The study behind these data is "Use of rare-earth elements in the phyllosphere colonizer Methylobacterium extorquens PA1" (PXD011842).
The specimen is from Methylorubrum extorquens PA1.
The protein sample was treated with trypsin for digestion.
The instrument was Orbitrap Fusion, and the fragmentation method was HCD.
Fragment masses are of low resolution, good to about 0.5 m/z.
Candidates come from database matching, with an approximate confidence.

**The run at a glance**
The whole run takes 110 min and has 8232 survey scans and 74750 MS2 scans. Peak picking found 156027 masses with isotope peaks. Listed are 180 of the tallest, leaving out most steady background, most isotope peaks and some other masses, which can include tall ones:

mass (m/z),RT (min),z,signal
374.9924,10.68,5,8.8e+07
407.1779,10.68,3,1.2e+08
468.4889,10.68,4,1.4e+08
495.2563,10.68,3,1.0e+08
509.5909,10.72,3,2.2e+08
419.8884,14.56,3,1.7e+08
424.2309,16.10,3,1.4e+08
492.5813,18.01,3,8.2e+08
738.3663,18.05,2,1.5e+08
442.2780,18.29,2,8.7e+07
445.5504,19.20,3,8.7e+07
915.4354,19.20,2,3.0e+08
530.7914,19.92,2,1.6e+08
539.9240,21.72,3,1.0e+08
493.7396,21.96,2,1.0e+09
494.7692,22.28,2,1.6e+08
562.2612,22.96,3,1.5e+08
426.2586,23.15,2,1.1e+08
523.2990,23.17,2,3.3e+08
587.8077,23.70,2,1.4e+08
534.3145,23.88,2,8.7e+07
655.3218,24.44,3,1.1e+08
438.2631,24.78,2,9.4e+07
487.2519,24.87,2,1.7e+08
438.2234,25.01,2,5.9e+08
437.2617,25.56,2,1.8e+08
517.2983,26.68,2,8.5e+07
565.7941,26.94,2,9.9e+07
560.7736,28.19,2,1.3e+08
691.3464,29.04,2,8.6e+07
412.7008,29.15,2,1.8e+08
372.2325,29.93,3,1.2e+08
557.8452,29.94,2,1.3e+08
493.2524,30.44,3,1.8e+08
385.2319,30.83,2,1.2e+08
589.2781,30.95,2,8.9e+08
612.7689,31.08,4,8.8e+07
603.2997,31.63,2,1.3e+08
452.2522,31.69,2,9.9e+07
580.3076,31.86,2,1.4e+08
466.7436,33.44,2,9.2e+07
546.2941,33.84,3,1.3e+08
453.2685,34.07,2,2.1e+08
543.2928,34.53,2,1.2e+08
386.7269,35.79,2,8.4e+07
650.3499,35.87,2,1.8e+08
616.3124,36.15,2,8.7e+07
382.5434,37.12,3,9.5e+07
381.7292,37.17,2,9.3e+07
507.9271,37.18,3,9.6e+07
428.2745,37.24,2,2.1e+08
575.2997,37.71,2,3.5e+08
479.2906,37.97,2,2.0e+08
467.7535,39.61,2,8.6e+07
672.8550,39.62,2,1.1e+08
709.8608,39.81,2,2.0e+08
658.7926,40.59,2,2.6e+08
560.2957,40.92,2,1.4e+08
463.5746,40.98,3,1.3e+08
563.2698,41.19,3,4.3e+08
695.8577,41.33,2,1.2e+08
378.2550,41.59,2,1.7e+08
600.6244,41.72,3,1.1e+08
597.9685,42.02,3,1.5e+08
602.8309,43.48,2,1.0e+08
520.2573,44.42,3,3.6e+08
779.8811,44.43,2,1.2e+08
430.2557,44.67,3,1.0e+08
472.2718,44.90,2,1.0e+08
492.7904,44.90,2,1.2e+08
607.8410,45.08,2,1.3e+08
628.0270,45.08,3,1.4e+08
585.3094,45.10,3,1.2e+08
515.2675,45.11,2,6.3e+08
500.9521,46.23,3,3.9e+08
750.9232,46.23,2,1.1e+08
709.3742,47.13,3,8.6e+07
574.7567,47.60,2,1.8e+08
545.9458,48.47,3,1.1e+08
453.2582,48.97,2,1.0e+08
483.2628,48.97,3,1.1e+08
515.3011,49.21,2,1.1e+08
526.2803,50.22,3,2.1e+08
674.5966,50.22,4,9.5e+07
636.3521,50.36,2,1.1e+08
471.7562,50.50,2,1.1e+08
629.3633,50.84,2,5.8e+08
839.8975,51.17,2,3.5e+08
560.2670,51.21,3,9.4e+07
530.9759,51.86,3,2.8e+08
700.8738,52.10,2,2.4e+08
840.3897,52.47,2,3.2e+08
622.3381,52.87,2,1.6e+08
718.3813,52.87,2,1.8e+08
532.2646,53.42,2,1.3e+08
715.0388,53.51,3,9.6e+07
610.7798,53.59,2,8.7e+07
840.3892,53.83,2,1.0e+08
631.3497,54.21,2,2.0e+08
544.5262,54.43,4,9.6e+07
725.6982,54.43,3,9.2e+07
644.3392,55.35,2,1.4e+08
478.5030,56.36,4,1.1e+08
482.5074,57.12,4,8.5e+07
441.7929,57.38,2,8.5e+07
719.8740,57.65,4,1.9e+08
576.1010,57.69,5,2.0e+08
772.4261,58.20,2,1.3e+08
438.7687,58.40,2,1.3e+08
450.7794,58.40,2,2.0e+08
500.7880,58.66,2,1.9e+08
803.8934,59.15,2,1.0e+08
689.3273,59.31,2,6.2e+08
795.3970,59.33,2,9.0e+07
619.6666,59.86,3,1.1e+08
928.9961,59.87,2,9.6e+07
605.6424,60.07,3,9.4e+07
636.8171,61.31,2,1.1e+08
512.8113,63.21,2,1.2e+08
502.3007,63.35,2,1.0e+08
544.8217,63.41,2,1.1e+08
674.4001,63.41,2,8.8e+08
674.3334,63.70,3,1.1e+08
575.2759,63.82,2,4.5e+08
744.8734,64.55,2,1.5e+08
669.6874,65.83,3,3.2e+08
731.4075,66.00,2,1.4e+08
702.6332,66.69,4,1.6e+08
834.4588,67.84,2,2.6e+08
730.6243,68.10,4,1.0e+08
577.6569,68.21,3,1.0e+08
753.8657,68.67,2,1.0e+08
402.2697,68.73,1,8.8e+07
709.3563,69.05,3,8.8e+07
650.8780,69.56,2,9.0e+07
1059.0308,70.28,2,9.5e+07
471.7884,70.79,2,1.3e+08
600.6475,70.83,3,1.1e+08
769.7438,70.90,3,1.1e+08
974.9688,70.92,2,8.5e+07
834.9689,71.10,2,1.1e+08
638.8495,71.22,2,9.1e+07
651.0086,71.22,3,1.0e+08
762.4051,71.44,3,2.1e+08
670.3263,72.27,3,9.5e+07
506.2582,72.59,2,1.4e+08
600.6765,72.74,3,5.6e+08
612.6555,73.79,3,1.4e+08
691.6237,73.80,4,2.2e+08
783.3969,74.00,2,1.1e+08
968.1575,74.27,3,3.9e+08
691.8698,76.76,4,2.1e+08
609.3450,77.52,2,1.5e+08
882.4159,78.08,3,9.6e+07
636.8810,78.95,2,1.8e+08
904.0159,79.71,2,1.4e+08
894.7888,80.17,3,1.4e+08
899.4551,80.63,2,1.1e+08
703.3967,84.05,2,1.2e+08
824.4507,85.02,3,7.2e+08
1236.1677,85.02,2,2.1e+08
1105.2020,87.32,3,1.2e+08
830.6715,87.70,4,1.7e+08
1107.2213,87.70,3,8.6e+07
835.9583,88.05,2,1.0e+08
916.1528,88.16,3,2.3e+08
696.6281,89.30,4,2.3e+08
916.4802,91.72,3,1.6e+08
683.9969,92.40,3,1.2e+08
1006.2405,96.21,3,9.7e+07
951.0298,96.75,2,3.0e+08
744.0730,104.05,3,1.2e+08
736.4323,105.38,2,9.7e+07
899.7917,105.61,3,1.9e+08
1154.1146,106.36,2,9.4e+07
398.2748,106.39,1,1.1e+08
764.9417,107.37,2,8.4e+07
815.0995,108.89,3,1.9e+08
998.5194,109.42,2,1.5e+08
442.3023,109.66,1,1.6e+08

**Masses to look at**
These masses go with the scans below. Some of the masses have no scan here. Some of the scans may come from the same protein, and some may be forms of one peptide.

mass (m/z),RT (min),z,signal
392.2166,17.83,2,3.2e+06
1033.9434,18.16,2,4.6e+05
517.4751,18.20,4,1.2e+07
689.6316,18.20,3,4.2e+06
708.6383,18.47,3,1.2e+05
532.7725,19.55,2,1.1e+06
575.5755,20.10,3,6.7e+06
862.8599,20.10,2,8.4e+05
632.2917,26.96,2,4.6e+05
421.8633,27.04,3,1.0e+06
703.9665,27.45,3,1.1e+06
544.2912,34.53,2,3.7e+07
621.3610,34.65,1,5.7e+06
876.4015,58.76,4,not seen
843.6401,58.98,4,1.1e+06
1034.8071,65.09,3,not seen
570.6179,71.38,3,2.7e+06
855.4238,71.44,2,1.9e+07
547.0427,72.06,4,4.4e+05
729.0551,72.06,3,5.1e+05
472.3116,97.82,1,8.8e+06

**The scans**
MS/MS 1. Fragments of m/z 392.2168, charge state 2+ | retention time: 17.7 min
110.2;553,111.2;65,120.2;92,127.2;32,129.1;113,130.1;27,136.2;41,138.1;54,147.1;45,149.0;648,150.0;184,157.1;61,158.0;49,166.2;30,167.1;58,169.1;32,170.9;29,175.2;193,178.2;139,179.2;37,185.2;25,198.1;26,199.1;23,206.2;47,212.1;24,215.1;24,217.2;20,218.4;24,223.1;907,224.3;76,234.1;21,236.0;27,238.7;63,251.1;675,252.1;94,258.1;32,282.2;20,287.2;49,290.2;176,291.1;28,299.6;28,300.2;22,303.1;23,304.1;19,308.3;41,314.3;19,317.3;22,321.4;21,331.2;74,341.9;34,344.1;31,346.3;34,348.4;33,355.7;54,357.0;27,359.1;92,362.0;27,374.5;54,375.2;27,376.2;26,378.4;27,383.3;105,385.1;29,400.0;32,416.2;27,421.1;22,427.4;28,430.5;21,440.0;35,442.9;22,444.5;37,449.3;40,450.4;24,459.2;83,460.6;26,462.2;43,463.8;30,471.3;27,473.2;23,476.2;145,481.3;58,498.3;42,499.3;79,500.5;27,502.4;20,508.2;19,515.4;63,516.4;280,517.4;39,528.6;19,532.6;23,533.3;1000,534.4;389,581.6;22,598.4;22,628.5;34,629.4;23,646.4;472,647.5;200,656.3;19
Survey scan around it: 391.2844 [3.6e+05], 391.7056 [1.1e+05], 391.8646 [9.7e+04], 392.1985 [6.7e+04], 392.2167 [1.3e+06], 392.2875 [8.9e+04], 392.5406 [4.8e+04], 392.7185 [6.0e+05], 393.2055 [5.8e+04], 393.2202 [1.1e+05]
Best match: HLGPGFR
Probability: 99%
Source protein: Amidinotransferase (gatm, A0A1S1P0T0, Methylorubrum extorquens)
Fragment annotation:
- 175.2: y1
- 476.2: y4
- 533.3: y5
- 646.4: y6
- 251.1: b2
- 308.3: b3
- 462.2: b5
- 459.2: y4-NH3
- 290.2: b3-H2O
- 223.1: a2
- 383.3: parent-H2O++
- 120.2: immonium F
- 534.4: y5 13C
- 647.5: y6 13C

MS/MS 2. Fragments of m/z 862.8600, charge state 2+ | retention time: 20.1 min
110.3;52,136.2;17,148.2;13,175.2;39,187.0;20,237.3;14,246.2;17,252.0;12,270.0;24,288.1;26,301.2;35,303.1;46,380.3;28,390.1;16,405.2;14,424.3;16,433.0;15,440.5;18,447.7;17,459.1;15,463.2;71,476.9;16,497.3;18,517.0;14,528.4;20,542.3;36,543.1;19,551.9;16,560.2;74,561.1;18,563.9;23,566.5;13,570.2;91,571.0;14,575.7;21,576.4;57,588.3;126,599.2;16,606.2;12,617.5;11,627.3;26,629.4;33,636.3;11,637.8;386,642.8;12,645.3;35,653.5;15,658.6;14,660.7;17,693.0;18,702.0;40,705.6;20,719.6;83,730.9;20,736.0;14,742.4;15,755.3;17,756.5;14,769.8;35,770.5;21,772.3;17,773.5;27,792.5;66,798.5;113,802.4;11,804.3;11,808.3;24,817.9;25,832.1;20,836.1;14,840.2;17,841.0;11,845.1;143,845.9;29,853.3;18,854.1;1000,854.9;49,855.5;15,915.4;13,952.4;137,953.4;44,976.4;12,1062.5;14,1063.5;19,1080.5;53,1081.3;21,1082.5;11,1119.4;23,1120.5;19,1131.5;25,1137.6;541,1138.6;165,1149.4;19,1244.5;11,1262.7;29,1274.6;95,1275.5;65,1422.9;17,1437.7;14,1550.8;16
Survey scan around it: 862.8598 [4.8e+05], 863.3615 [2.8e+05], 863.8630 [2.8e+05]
Best match: EGTYHGQC[Carbamidomethyl]SELC[Carbamidomethyl]GAR
Probability: 99%
Source protein: Cytochrome c oxidase subunit 2 (Mchl_3587, B7KVJ9, Methylorubrum extorquens)
Fragment annotation:
- 175.2: y1
- 303.1: y3
- 463.2: y4
- 576.4: y5
- 792.5: y7
- 952.4: y8
- 1080.5: y9
- 1137.6: y10
- 1274.6: y11
- 637.8: y11++
- 719.6: y12++
- 769.8: y13++
- 798.5: y14++
- 288.1: b3
- 588.3: b5
- 645.3: b6
- 773.5: b7
- 1262.7: b11
- 270.0: b3-H2O
- 570.2: b5-H2O
- 627.3: b6-H2O
- 1131.5: b10-H2O
- 854.1: parent-H2O++
- 571.0: b5-H2O 13C
- 953.4: y8 13C
- 1081.3: y9 13C
- 1138.6: y10 13C
- 1275.5: y11 13C

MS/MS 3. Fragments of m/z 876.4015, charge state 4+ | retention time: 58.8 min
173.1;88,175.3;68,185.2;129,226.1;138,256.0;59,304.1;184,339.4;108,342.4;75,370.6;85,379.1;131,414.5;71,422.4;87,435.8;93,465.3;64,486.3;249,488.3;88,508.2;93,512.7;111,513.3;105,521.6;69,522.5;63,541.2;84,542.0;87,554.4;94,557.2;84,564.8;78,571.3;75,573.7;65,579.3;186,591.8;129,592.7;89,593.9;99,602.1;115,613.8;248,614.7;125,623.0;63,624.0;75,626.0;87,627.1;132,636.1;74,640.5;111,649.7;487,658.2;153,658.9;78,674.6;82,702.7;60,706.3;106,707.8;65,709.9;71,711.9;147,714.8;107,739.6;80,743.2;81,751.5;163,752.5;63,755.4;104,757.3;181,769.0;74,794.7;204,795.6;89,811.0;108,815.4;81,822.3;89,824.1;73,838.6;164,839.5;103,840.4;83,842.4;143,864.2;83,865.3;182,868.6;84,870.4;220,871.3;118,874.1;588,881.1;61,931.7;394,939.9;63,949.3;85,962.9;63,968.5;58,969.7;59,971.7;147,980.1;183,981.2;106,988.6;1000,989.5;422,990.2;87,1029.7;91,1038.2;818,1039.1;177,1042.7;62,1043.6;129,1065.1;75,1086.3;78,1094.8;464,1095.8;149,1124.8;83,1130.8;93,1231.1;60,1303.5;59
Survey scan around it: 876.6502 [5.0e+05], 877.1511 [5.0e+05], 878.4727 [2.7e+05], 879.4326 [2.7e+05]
Best match: MDREPQITADSALVNDASSTGFSQGYEGRDER
Probability: 99%
Source protein: Amidinotransferase (gatm, A0A1S1P0T0, Methylorubrum extorquens)
Fragment annotation:
- 175.3: y1
- 304.1: y2
- 751.5: y13++
- 874.1: y16++
- 931.7: y17++
- 988.6: y18++
- 1038.2: y19++
- 1094.8: y20++
- 1231.1: y23++
- 1124.8: y31+++
- 757.3: b6
- 379.1: b6++
- 870.4: b7
- 435.8: b7++
- 486.3: b8++
- 579.3: b10++
- 623.0: b11++
- 714.8: b13++
- 557.2: y4-H2O
- 871.3: b7 13C

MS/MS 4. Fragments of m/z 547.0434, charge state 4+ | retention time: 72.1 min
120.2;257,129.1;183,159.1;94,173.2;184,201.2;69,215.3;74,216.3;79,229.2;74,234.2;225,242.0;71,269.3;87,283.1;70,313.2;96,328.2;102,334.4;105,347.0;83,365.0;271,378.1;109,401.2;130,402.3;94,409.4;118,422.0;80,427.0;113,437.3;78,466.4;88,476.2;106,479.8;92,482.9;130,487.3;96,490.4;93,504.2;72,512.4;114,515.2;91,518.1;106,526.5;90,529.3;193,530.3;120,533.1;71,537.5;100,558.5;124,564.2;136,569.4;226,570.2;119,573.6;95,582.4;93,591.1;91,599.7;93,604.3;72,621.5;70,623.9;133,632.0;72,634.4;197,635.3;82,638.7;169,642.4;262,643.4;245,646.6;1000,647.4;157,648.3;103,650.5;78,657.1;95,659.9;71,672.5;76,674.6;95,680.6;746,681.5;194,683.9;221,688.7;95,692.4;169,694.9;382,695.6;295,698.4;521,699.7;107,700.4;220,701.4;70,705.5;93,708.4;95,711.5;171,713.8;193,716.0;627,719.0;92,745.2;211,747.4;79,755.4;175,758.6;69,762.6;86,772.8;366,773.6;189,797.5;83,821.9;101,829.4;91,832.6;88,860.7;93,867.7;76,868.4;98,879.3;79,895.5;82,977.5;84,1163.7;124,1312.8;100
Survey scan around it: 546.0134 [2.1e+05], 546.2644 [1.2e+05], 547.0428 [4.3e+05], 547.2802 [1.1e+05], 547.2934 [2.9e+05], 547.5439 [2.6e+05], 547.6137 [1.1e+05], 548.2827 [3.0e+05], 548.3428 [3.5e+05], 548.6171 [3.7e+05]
Best match: KWDVLIAPRPDPVEGFMSK
Probability: 99%
Source protein: Amidinotransferase (gatm, A0A1S1P0T0, Methylorubrum extorquens)
Fragment annotation:
- 234.2: y2
- 365.0: y3
- 512.4: y4
- 569.4: y5
- 698.4: y6
- 797.5: y7
- 632.0: y11++
- 716.0: y13++
- 772.8: y14++
- 529.3: b4
- 642.4: b5
- 755.4: b6
- 646.6: b11++
- 694.9: b12++
- 129.1: y1-H2O
- 680.6: y12++ or b18+++
- 120.2: immonium F
- 159.1: immonium W

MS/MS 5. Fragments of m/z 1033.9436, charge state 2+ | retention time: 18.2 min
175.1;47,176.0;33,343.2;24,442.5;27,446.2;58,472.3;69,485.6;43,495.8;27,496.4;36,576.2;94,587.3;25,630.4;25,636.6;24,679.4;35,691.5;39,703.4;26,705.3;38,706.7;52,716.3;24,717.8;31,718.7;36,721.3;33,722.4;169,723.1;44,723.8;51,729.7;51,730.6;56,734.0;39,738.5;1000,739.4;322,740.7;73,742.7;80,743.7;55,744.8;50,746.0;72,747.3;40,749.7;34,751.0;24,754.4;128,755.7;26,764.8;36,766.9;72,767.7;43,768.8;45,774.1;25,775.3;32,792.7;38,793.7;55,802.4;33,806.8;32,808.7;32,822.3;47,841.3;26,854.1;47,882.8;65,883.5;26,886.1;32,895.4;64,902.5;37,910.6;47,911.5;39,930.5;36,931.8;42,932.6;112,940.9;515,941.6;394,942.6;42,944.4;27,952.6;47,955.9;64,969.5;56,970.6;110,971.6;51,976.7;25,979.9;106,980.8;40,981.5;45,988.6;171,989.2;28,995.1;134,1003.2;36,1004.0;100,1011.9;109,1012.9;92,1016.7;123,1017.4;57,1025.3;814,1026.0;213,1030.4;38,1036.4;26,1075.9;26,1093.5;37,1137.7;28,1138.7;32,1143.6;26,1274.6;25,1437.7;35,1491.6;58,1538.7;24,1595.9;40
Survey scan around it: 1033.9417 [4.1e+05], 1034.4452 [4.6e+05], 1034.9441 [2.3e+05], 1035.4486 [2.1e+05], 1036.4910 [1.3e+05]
Against scan 2, this peptide measures about 342.17 Da heavier. Shared peaks include that scan's y1, y5 and y11. Shifted by that mass, divided by the ion's charge: that scan's b3 to 630.4 (b6 here), b5 to 930.5 (b8 here), y13++ to 940.9 (y16++ here).
Best match: ADREGTYHGQC[Carbamidomethyl]SELC[Carbamidomethyl]GAR
Probability: 99%
Source protein: Cytochrome c oxidase subunit 2 (Mchl_3587, B7KVJ9, Methylorubrum extorquens)
Fragment annotation:
- 175.1: y1
- 576.2: y5
- 705.3: y6
- 1274.6: y11
- 1437.7: y12
- 1538.7: y13
- 940.9: y16++
- 343.2: b3
- 472.3: b4
- 630.4: b6
- 930.5: b8
- 1491.6: b13
- 446.2: y4-NH3
- 969.5: b9-H2O
- 1025.3: parent-H2O++

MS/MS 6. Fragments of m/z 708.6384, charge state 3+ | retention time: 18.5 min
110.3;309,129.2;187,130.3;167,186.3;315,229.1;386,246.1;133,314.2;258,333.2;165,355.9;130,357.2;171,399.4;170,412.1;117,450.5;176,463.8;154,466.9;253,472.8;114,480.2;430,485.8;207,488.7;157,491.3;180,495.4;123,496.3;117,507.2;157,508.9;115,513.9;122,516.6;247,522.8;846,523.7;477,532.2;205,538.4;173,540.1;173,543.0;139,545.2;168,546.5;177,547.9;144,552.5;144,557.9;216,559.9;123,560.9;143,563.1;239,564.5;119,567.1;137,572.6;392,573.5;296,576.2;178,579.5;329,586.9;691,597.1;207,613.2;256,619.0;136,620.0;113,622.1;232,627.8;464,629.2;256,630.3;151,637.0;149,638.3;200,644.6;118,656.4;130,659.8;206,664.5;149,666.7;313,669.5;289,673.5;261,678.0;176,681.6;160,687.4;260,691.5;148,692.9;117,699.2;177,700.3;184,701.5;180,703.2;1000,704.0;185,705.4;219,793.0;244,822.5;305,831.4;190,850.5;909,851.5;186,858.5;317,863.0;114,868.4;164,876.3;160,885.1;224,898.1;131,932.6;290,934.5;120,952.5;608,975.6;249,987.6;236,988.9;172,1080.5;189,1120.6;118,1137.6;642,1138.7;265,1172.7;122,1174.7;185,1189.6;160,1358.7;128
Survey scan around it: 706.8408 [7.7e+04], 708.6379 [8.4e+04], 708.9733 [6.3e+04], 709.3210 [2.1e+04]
Relative to scan 5, this peptide measures about 57.02 Da heavier. Shared peaks include scan 5's y6. Shifted by that mass: scan 5's b6 to 687.4, b8 to 987.6.
Best match: [Carbamidomethyl]-ADREGTYHGQC[Carbamidomethyl]SELC[Carbamidomethyl]GAR
Probability: 65%
Source protein: Cytochrome c oxidase subunit 2 (Mchl_3587, B7KVJ9, Methylorubrum extorquens), if the peptide is right
Fragment annotation:
- 246.1: y2
- 705.4: y6
- 952.5: y8
- 1080.5: y9
- 1137.6: y10
- 480.2: y12+++
- 863.0: y15++
- 627.8: y16+++
- 129.2: b1
- 687.4: b6
- 850.5: b7
- 987.6: b8
- 522.8: b9++
- 1172.7: b10
- 586.9: b10++
- 666.7: b11++
- 831.4: b14++
- 975.6: b17++
- 934.5: y8-H2O
- 513.9: y13+++ or b9-H2O++
- 822.5: b14-H2O++ or a7
- 110.3: immonium H
- 851.5: b7 13C
- 1138.7: y10 13C

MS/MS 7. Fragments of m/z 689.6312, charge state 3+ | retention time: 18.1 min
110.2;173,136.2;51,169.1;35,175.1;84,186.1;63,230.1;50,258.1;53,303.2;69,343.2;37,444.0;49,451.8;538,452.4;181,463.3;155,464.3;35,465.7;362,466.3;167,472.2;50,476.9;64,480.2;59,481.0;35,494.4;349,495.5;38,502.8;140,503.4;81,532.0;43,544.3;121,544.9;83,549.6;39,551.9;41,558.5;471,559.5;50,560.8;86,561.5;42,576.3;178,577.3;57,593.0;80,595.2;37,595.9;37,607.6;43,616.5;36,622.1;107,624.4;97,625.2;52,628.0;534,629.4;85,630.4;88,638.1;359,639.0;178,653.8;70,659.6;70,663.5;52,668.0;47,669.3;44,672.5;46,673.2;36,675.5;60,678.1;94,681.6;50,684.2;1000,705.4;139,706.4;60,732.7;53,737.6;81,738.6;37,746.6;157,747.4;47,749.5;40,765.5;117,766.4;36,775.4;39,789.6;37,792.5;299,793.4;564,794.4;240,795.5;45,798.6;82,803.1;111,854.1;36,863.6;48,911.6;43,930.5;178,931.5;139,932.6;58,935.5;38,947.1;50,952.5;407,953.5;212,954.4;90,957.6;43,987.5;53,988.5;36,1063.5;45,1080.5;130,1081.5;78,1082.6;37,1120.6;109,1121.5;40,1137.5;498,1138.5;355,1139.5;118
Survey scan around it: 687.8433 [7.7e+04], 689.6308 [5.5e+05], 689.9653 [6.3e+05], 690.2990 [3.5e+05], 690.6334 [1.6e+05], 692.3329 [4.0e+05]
The same neutral mass as scan 5, at another charge and at about the same time. Shared peaks include scan 5's b3, b4, b6, b8, y1, y5 and y6.
Best match: ADREGTYHGQC[Carbamidomethyl]SELC[Carbamidomethyl]GAR
Probability: 99%
Source protein: Cytochrome c oxidase subunit 2 (Mchl_3587, B7KVJ9, Methylorubrum extorquens)
Fragment annotation:
- 175.1: y1
- 303.2: y3
- 463.3: y4
- 576.3: y5
- 705.4: y6
- 792.5: y7
- 952.5: y8
- 1080.5: y9
- 1137.5: y10
- 638.1: y11++
- 798.6: y14++
- 628.0: y16+++
- 343.2: b3
- 472.2: b4
- 630.4: b6
- 793.4: b7
- 930.5: b8
- 465.7: b8++
- 987.5: b9
- 494.4: b9++
- 558.5: b10++
- 746.6: b13++
- 803.1: b14++
- 911.6: b16++
- 947.1: b17++
- 935.5: y8-NH3
- 1063.5: y9-NH3
- 1120.6: y10-NH3
- 169.1: b2-H2O
- 737.6: b13-H2O++
- 629.4: b11-H2O++ or y11-NH3++
- 110.2: immonium H
- 136.2: immonium Y
- 464.3: y4 13C
- 577.3: y5 13C
- 706.4: y6 13C
- 794.4: b7 13C
- 953.5: y8 13C
- 988.5: b9 13C
- 1081.5: y9 13C
- 1121.5: y10-NH3 13C
- 1138.5: y10 13C

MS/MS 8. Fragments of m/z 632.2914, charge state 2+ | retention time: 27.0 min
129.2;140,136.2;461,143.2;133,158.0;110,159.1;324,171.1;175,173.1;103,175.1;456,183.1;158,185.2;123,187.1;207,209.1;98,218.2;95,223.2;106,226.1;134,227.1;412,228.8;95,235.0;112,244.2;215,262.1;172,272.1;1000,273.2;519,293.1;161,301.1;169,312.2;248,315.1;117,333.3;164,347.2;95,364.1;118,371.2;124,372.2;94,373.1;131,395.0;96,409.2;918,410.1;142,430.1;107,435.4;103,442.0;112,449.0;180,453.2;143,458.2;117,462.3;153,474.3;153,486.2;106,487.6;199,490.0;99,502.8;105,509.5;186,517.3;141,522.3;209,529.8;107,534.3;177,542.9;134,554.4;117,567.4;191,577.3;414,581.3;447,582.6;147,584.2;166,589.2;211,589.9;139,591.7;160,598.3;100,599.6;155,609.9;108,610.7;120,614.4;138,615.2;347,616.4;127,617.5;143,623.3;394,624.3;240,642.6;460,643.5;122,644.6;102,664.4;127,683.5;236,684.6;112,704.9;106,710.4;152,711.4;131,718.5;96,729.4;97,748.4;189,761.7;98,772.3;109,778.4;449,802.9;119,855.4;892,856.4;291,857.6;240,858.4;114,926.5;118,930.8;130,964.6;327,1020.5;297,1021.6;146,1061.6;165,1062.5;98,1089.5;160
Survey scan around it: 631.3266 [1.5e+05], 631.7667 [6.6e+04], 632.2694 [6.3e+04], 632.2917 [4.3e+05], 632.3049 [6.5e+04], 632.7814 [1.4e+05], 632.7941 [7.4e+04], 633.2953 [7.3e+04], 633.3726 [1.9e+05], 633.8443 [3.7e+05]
Best match: SRYFEGDAYR
Probability: 99%
Source protein: Amidinotransferase (gatm, A0A1S1P0T0, Methylorubrum extorquens)
Fragment annotation:
- 175.1: y1
- 409.2: y3
- 581.3: y5
- 710.4: y6
- 1020.5: y8
- 244.2: b2
- 554.4: b4
- 855.4: b7
- 926.5: b8
- 1089.5: b9
- 226.1: b2-H2O
- 227.1: b2-NH3
- 623.3: parent-H2O++
- 136.2: immonium Y
- 410.1: y3 13C
- 856.4: b7 13C
- 1021.6: y8 13C

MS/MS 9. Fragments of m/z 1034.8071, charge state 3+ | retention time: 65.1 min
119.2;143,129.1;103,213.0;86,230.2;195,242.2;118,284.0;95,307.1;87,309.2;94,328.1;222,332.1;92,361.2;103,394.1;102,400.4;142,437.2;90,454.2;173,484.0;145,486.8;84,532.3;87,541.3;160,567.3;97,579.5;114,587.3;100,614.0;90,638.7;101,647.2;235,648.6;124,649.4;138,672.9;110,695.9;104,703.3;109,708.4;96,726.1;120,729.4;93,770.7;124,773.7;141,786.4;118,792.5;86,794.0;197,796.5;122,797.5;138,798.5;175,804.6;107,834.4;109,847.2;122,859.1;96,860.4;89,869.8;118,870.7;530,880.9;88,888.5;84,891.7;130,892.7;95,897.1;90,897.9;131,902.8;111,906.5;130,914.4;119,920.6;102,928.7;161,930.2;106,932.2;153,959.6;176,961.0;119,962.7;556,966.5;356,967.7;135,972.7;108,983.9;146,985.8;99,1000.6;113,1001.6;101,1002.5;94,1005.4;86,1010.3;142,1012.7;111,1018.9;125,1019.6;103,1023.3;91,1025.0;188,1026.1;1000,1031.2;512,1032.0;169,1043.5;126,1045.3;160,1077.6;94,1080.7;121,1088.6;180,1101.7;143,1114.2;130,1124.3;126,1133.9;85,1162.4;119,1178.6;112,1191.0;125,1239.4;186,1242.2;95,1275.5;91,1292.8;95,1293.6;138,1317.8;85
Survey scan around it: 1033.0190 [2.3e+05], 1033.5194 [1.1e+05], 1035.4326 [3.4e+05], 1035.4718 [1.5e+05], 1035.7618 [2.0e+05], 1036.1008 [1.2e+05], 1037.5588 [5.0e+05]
Best match: MDREPQITADSALVNDASSTGFSQGYEGR
Probability: 90%
Source protein: Amidinotransferase (gatm, A0A1S1P0T0, Methylorubrum extorquens)
Fragment annotation:
- 361.2: y3
- 796.5: y7
- 1000.6: y9
- 1275.5: y12
- 930.2: y18++
- 1031.2: y20++
- 532.3: b4
- 579.5: b10++
- 914.4: b17++
- 1080.7: b21++
- 870.7: b7 or b16-NH3++

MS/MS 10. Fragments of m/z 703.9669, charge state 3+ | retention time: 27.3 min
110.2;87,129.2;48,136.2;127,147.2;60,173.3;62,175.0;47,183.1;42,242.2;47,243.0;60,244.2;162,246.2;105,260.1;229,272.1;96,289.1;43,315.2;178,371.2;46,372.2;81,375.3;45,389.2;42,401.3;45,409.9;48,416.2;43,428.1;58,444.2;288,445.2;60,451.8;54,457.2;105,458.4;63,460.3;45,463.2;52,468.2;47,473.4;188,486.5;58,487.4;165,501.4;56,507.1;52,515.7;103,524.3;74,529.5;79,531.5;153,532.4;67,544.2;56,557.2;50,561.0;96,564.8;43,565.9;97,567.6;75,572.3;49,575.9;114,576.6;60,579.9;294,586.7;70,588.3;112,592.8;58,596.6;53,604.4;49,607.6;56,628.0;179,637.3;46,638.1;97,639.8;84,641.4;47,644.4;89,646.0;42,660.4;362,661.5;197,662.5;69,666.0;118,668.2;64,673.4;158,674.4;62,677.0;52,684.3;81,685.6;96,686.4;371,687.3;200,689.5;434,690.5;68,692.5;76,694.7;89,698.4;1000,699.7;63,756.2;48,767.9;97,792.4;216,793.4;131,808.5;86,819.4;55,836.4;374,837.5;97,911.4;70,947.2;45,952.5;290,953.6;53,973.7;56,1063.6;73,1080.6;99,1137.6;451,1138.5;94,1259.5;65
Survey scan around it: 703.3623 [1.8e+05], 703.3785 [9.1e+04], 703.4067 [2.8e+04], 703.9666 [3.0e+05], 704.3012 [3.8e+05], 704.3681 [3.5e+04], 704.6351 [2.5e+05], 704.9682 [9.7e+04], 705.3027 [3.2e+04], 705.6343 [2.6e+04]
Against scan 7, the neutral mass is about 43.01 Da heavier. Shared peaks include that scan's y4, y7, y8, y9, y10, y11++ and y16+++. Shifted by that mass, divided by the ion's charge: scan 7's b6 to 673.4, b7 to 836.4, b8++ to 487.4, b9++ to 515.7, b10++ to 579.9.
Best match: [Carbamyl]-ADREGTYHGQC[Carbamidomethyl]SELC[Carbamidomethyl]GAR
Probability: 55%
Source protein: Cytochrome c oxidase subunit 2 (Mchl_3587, B7KVJ9, Methylorubrum extorquens), if the peptide is right
Fragment annotation:
- 246.2: y2
- 463.2: y4
- 792.4: y7
- 952.5: y8
- 1080.6: y9
- 1137.6: y10
- 638.1: y11++
- 575.9: y15+++
- 628.0: y16+++
- 666.0: y17+++
- 572.3: b5
- 673.4: b6
- 836.4: b7
- 487.4: b8++
- 515.7: b9++
- 579.9: b10++
- 767.9: b13++
- 819.4: b7-NH3
- 808.5: a7
- 698.4: parent-H2O+++
- 110.2: immonium H
- 136.2: immonium Y
- 674.4: b6 13C
- 793.4: y7 13C
- 837.5: b7 13C
- 953.6: y8 13C
- 1138.5: y10 13C

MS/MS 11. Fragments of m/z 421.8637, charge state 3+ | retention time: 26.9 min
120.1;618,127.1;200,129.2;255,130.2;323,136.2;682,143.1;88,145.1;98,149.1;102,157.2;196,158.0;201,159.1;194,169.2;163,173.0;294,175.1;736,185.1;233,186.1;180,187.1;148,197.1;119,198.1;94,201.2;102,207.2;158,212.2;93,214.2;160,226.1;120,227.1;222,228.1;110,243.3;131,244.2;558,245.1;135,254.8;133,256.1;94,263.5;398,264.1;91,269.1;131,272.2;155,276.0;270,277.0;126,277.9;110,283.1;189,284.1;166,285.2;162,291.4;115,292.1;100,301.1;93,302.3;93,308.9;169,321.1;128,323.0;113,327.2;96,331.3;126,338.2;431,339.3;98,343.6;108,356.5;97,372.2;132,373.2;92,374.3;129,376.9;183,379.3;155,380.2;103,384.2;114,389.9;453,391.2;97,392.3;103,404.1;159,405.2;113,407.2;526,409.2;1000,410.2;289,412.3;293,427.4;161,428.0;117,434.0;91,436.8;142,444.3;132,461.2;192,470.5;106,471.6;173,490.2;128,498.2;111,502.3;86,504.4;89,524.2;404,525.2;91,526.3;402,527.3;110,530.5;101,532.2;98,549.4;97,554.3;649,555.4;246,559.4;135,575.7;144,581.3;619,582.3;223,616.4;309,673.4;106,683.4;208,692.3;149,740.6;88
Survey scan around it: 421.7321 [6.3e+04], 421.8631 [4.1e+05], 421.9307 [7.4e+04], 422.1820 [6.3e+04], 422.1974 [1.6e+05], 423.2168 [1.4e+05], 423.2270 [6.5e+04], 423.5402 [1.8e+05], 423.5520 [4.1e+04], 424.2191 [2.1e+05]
Same neutral mass as scan 8, at another charge and at about the same time. The peaks in common include scan 8's b2, b4, y1, y3 and y5.
Best match: SRYFEGDAYR
Probability: 99%
Source protein: Amidinotransferase (gatm, A0A1S1P0T0, Methylorubrum extorquens)
Fragment annotation:
- 175.1: y1
- 338.2: y2
- 409.2: y3
- 524.2: y4
- 581.3: y5
- 291.4: y5++
- 244.2: b2
- 407.2: b3
- 554.3: b4
- 683.4: b5
- 157.2: y1-H2O
- 391.2: y3-H2O
- 226.1: b2-H2O
- 227.1: b2-NH3
- 120.1: immonium F
- 136.2: immonium Y
- 410.2: y3 13C
- 525.2: y4 13C
- 555.4: b4 13C
- 582.3: y5 13C

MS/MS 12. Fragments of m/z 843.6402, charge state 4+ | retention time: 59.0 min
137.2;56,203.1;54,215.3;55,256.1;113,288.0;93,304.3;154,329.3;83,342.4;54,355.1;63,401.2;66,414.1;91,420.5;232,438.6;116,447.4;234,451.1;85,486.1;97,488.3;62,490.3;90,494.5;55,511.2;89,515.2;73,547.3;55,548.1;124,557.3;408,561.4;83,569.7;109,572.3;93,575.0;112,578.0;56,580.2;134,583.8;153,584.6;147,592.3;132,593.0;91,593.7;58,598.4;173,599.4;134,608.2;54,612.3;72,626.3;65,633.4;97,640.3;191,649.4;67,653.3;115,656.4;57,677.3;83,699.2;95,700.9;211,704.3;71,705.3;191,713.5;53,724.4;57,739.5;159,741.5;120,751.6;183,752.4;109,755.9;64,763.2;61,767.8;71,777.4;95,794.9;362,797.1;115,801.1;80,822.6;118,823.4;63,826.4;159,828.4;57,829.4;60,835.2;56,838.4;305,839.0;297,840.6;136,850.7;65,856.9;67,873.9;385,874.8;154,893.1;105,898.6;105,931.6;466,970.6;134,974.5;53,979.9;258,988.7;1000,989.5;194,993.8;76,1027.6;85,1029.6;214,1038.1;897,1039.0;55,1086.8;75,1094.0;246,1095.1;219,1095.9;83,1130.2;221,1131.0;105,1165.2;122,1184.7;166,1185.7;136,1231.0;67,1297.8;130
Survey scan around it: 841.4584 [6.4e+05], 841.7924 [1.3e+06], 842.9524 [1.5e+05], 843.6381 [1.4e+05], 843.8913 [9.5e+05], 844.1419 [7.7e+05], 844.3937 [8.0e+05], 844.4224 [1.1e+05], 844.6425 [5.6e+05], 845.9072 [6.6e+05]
Relative to scan 3, the neutral mass is about 131.05 Da lighter. Recurring here: that scan's y2, y13++, y16++, y17++, y18++, y19++ and y23++. Moved by the same mass, divided by the ion's charge: scan 3's b6 to 626.3 (b5 here), b7 to 739.5 (b6 here), b11++ to 557.3 (b10++ here), b13++ to 649.4 (b12++ here).
Best match: DREPQITADSALVNDASSTGFSQGYEGRDER
Probability: 99%
Source protein: Amidinotransferase (gatm, A0A1S1P0T0, Methylorubrum extorquens)
Fragment annotation:
- 304.3: y2
- 700.9: y12++
- 751.6: y13++
- 794.9: y14++
- 838.4: y15++
- 873.9: y16++
- 931.6: y17++
- 988.7: y18++
- 1038.1: y19++
- 1130.2: y21++
- 1231.0: y23++
- 626.3: b5
- 739.5: b6
- 557.3: b10++
- 1184.7: b11
- 593.0: b11++
- 649.4: b12++
- 699.2: b13++
- 755.9: b14++
- 829.4: y15-H2O++
- 608.2: b5-H2O
- 1185.7: b11 13C

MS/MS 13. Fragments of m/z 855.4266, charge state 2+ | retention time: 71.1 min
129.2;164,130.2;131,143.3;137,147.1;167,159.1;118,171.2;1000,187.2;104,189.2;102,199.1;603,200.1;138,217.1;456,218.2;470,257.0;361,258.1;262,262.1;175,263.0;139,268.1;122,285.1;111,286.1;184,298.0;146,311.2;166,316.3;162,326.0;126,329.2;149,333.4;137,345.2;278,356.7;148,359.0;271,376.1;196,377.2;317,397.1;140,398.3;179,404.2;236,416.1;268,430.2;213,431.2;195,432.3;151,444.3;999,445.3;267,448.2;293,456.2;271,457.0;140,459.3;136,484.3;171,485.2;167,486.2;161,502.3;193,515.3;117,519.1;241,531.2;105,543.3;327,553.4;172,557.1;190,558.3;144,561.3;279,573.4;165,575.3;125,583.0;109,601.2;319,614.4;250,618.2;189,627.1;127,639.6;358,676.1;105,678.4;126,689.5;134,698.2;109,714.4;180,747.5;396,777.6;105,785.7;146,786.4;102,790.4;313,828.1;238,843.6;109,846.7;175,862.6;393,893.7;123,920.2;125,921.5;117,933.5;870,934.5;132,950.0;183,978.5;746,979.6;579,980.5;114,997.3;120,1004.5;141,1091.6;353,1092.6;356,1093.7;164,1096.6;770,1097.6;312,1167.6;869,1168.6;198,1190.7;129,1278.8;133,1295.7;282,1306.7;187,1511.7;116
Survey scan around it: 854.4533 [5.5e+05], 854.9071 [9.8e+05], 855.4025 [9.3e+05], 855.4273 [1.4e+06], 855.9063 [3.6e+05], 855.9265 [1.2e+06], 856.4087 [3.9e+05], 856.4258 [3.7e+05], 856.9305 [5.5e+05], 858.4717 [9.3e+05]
Best match: VVSEQAYADWLTEAK
Probability: 99%
Source protein: Cytochrome c oxidase subunit 2 (Mchl_3587, B7KVJ9, Methylorubrum extorquens)
Fragment annotation:
- 147.1: y1
- 218.2: y2
- 448.2: y4
- 561.3: y5
- 747.5: y6
- 862.6: y7
- 933.5: y8
- 1096.6: y9
- 1167.6: y10
- 1295.7: y11
- 1511.7: y13
- 199.1: b2
- 286.1: b3
- 543.3: b5
- 614.4: b6
- 329.2: y3-H2O
- 430.2: y4-H2O
- 268.1: b3-H2O
- 171.2: a2
- 515.3: a5
- 846.7: parent-H2O++
- 159.1: immonium W
- 934.5: y8 13C
- 1097.6: y9 13C
- 1168.6: y10 13C

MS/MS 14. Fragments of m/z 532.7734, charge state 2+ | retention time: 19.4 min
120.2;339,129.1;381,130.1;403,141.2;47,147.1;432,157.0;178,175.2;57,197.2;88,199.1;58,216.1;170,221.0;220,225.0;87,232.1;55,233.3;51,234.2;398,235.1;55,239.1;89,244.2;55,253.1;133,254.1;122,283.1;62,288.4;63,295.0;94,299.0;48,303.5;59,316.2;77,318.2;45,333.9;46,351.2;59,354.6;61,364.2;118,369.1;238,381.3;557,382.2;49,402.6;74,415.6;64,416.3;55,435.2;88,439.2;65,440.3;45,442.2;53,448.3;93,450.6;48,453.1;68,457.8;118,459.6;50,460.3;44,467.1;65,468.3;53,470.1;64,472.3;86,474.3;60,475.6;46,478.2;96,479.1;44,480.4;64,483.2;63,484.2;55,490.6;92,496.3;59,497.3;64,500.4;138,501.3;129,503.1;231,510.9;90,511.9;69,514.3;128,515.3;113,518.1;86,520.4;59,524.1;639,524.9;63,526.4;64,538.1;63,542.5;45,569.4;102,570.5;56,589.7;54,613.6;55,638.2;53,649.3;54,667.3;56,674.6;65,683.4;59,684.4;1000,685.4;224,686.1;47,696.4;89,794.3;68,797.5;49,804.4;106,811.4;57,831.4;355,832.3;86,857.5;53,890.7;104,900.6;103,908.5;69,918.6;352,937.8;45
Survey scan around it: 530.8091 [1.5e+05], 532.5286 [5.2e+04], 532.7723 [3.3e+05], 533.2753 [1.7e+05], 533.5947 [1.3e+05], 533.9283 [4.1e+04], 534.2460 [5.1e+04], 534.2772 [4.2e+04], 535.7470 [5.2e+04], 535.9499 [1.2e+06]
Best match: RPDTVDFSK
Probability: 99%
Source protein: Amidinotransferase (gatm, A0A1S1P0T0, Methylorubrum extorquens)
Fragment annotation:
- 147.1: y1
- 234.2: y2
- 381.3: y3
- 496.3: y4
- 696.4: y6
- 811.4: y7
- 908.5: y8
- 369.1: b3
- 470.1: b4
- 569.4: b5
- 684.4: b6
- 831.4: b7
- 918.6: b8
- 130.1: y1-NH3
- 216.1: y2-H2O
- 364.2: y3-NH3
- 478.2: y4-H2O
- 351.2: b3-H2O
- 667.3: b6-NH3
- 900.6: b8-H2O
- 129.1: a1
- 524.1: parent-H2O++
- 120.2: immonium F
- 382.2: y3 13C
- 685.4: b6 13C
- 832.3: b7 13C

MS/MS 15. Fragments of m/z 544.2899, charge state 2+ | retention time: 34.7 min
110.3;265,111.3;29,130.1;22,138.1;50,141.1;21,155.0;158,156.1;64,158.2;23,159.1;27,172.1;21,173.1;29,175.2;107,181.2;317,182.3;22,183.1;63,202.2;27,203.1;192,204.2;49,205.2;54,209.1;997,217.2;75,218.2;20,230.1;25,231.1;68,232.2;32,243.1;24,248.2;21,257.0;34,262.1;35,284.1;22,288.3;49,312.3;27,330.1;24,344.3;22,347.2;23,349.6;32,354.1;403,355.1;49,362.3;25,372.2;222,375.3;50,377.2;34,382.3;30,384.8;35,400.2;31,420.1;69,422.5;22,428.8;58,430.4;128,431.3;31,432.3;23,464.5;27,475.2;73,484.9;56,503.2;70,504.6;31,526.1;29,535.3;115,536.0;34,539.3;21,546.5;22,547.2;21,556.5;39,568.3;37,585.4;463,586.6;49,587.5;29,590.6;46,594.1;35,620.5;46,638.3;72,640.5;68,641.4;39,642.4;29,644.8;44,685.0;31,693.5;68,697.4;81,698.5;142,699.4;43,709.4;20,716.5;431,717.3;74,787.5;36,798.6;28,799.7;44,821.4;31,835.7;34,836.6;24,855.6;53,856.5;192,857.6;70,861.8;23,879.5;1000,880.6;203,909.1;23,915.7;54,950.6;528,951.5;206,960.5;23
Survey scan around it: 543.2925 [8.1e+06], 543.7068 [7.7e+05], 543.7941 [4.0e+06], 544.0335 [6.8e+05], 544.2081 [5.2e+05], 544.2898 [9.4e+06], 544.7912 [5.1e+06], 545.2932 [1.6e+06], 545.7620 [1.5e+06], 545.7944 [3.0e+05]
Best match: HAYMPITVR
Probability: 99%
Source protein: Cytochrome c oxidase subunit 2 (Mchl_3587, B7KVJ9, Methylorubrum extorquens)
Fragment annotation:
- 175.2: y1
- 375.3: y3
- 585.4: y5
- 716.5: y6
- 879.5: y7
- 950.6: y8
- 209.1: b2
- 372.2: b3
- 503.2: b4
- 158.2: y1-NH3
- 568.3: y5-NH3
- 698.5: y6-H2O
- 354.1: b3-H2O
- 181.2: a2
- 344.3: a3
- 535.3: parent-H2O++
- 355.1: b3-H2O 13C
- 586.6: y5 13C
- 880.6: y7 13C
- 951.5: y8 13C

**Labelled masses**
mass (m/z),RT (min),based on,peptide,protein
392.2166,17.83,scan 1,HLGPGFR,gatm
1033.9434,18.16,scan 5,ADREGTYHGQC[Carbamidomethyl]SELC[Carbamidomethyl]GAR,Cytochrome c oxidase subunit 2 (B7KVJ9)
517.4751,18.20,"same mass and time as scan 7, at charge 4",ADREGTYHGQC[Carbamidomethyl]SELC[Carbamidomethyl]GAR,Cytochrome c oxidase subunit 2 (B7KVJ9)
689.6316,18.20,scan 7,ADREGTYHGQC[Carbamidomethyl]SELC[Carbamidomethyl]GAR,Cytochrome c oxidase subunit 2 (B7KVJ9)
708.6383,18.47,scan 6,[Carbamidomethyl]-ADREGTYHGQC[Carbamidomethyl]SELC[Carbamidomethyl]GAR (uncertain),"Cytochrome c oxidase subunit 2 (B7KVJ9), if the peptide is right"
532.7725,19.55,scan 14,RPDTVDFSK,gatm
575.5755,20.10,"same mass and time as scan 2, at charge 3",EGTYHGQC[Carbamidomethyl]SELC[Carbamidomethyl]GAR,Cytochrome c oxidase subunit 2 (B7KVJ9)
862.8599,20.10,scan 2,EGTYHGQC[Carbamidomethyl]SELC[Carbamidomethyl]GAR,Cytochrome c oxidase subunit 2 (B7KVJ9)
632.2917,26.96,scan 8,SRYFEGDAYR,gatm
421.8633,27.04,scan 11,SRYFEGDAYR,gatm
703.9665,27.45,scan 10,[Carbamyl]-ADREGTYHGQC[Carbamidomethyl]SELC[Carbamidomethyl]GAR (uncertain),"Cytochrome c oxidase subunit 2 (B7KVJ9), if the peptide is right"
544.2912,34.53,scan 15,HAYMPITVR,Cytochrome c oxidase subunit 2 (B7KVJ9)
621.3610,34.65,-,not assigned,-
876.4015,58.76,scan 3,MDREPQITADSALVNDASSTGFSQGYEGRDER,gatm
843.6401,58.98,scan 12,DREPQITADSALVNDASSTGFSQGYEGRDER,gatm
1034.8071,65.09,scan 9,MDREPQITADSALVNDASSTGFSQGYEGR,gatm
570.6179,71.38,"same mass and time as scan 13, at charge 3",VVSEQAYADWLTEAK,Cytochrome c oxidase subunit 2 (B7KVJ9)
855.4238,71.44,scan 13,VVSEQAYADWLTEAK,Cytochrome c oxidase subunit 2 (B7KVJ9)
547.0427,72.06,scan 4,KWDVLIAPRPDPVEGFMSK,gatm
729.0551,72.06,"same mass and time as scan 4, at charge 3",KWDVLIAPRPDPVEGFMSK,gatm
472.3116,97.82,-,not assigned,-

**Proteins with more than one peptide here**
- Scans 1, 3, 4, 8, 9, 11, 12 and 14: 7 peptides of Amidinotransferase (gatm, A0A1S1P0T0, Methylorubrum extorquens). These scans cover residues 1-32, 120-128, 165-174, 257-263 and 307-325 of its 397 residues.
- Scans 2, 5, 7, 13 and 15: 4 peptides of Cytochrome c oxidase subunit 2 (Mchl_3587, B7KVJ9, Methylorubrum extorquens). These scans cover residues 222-263 of its 279 residues. Scans 6 and 10 may belong here too.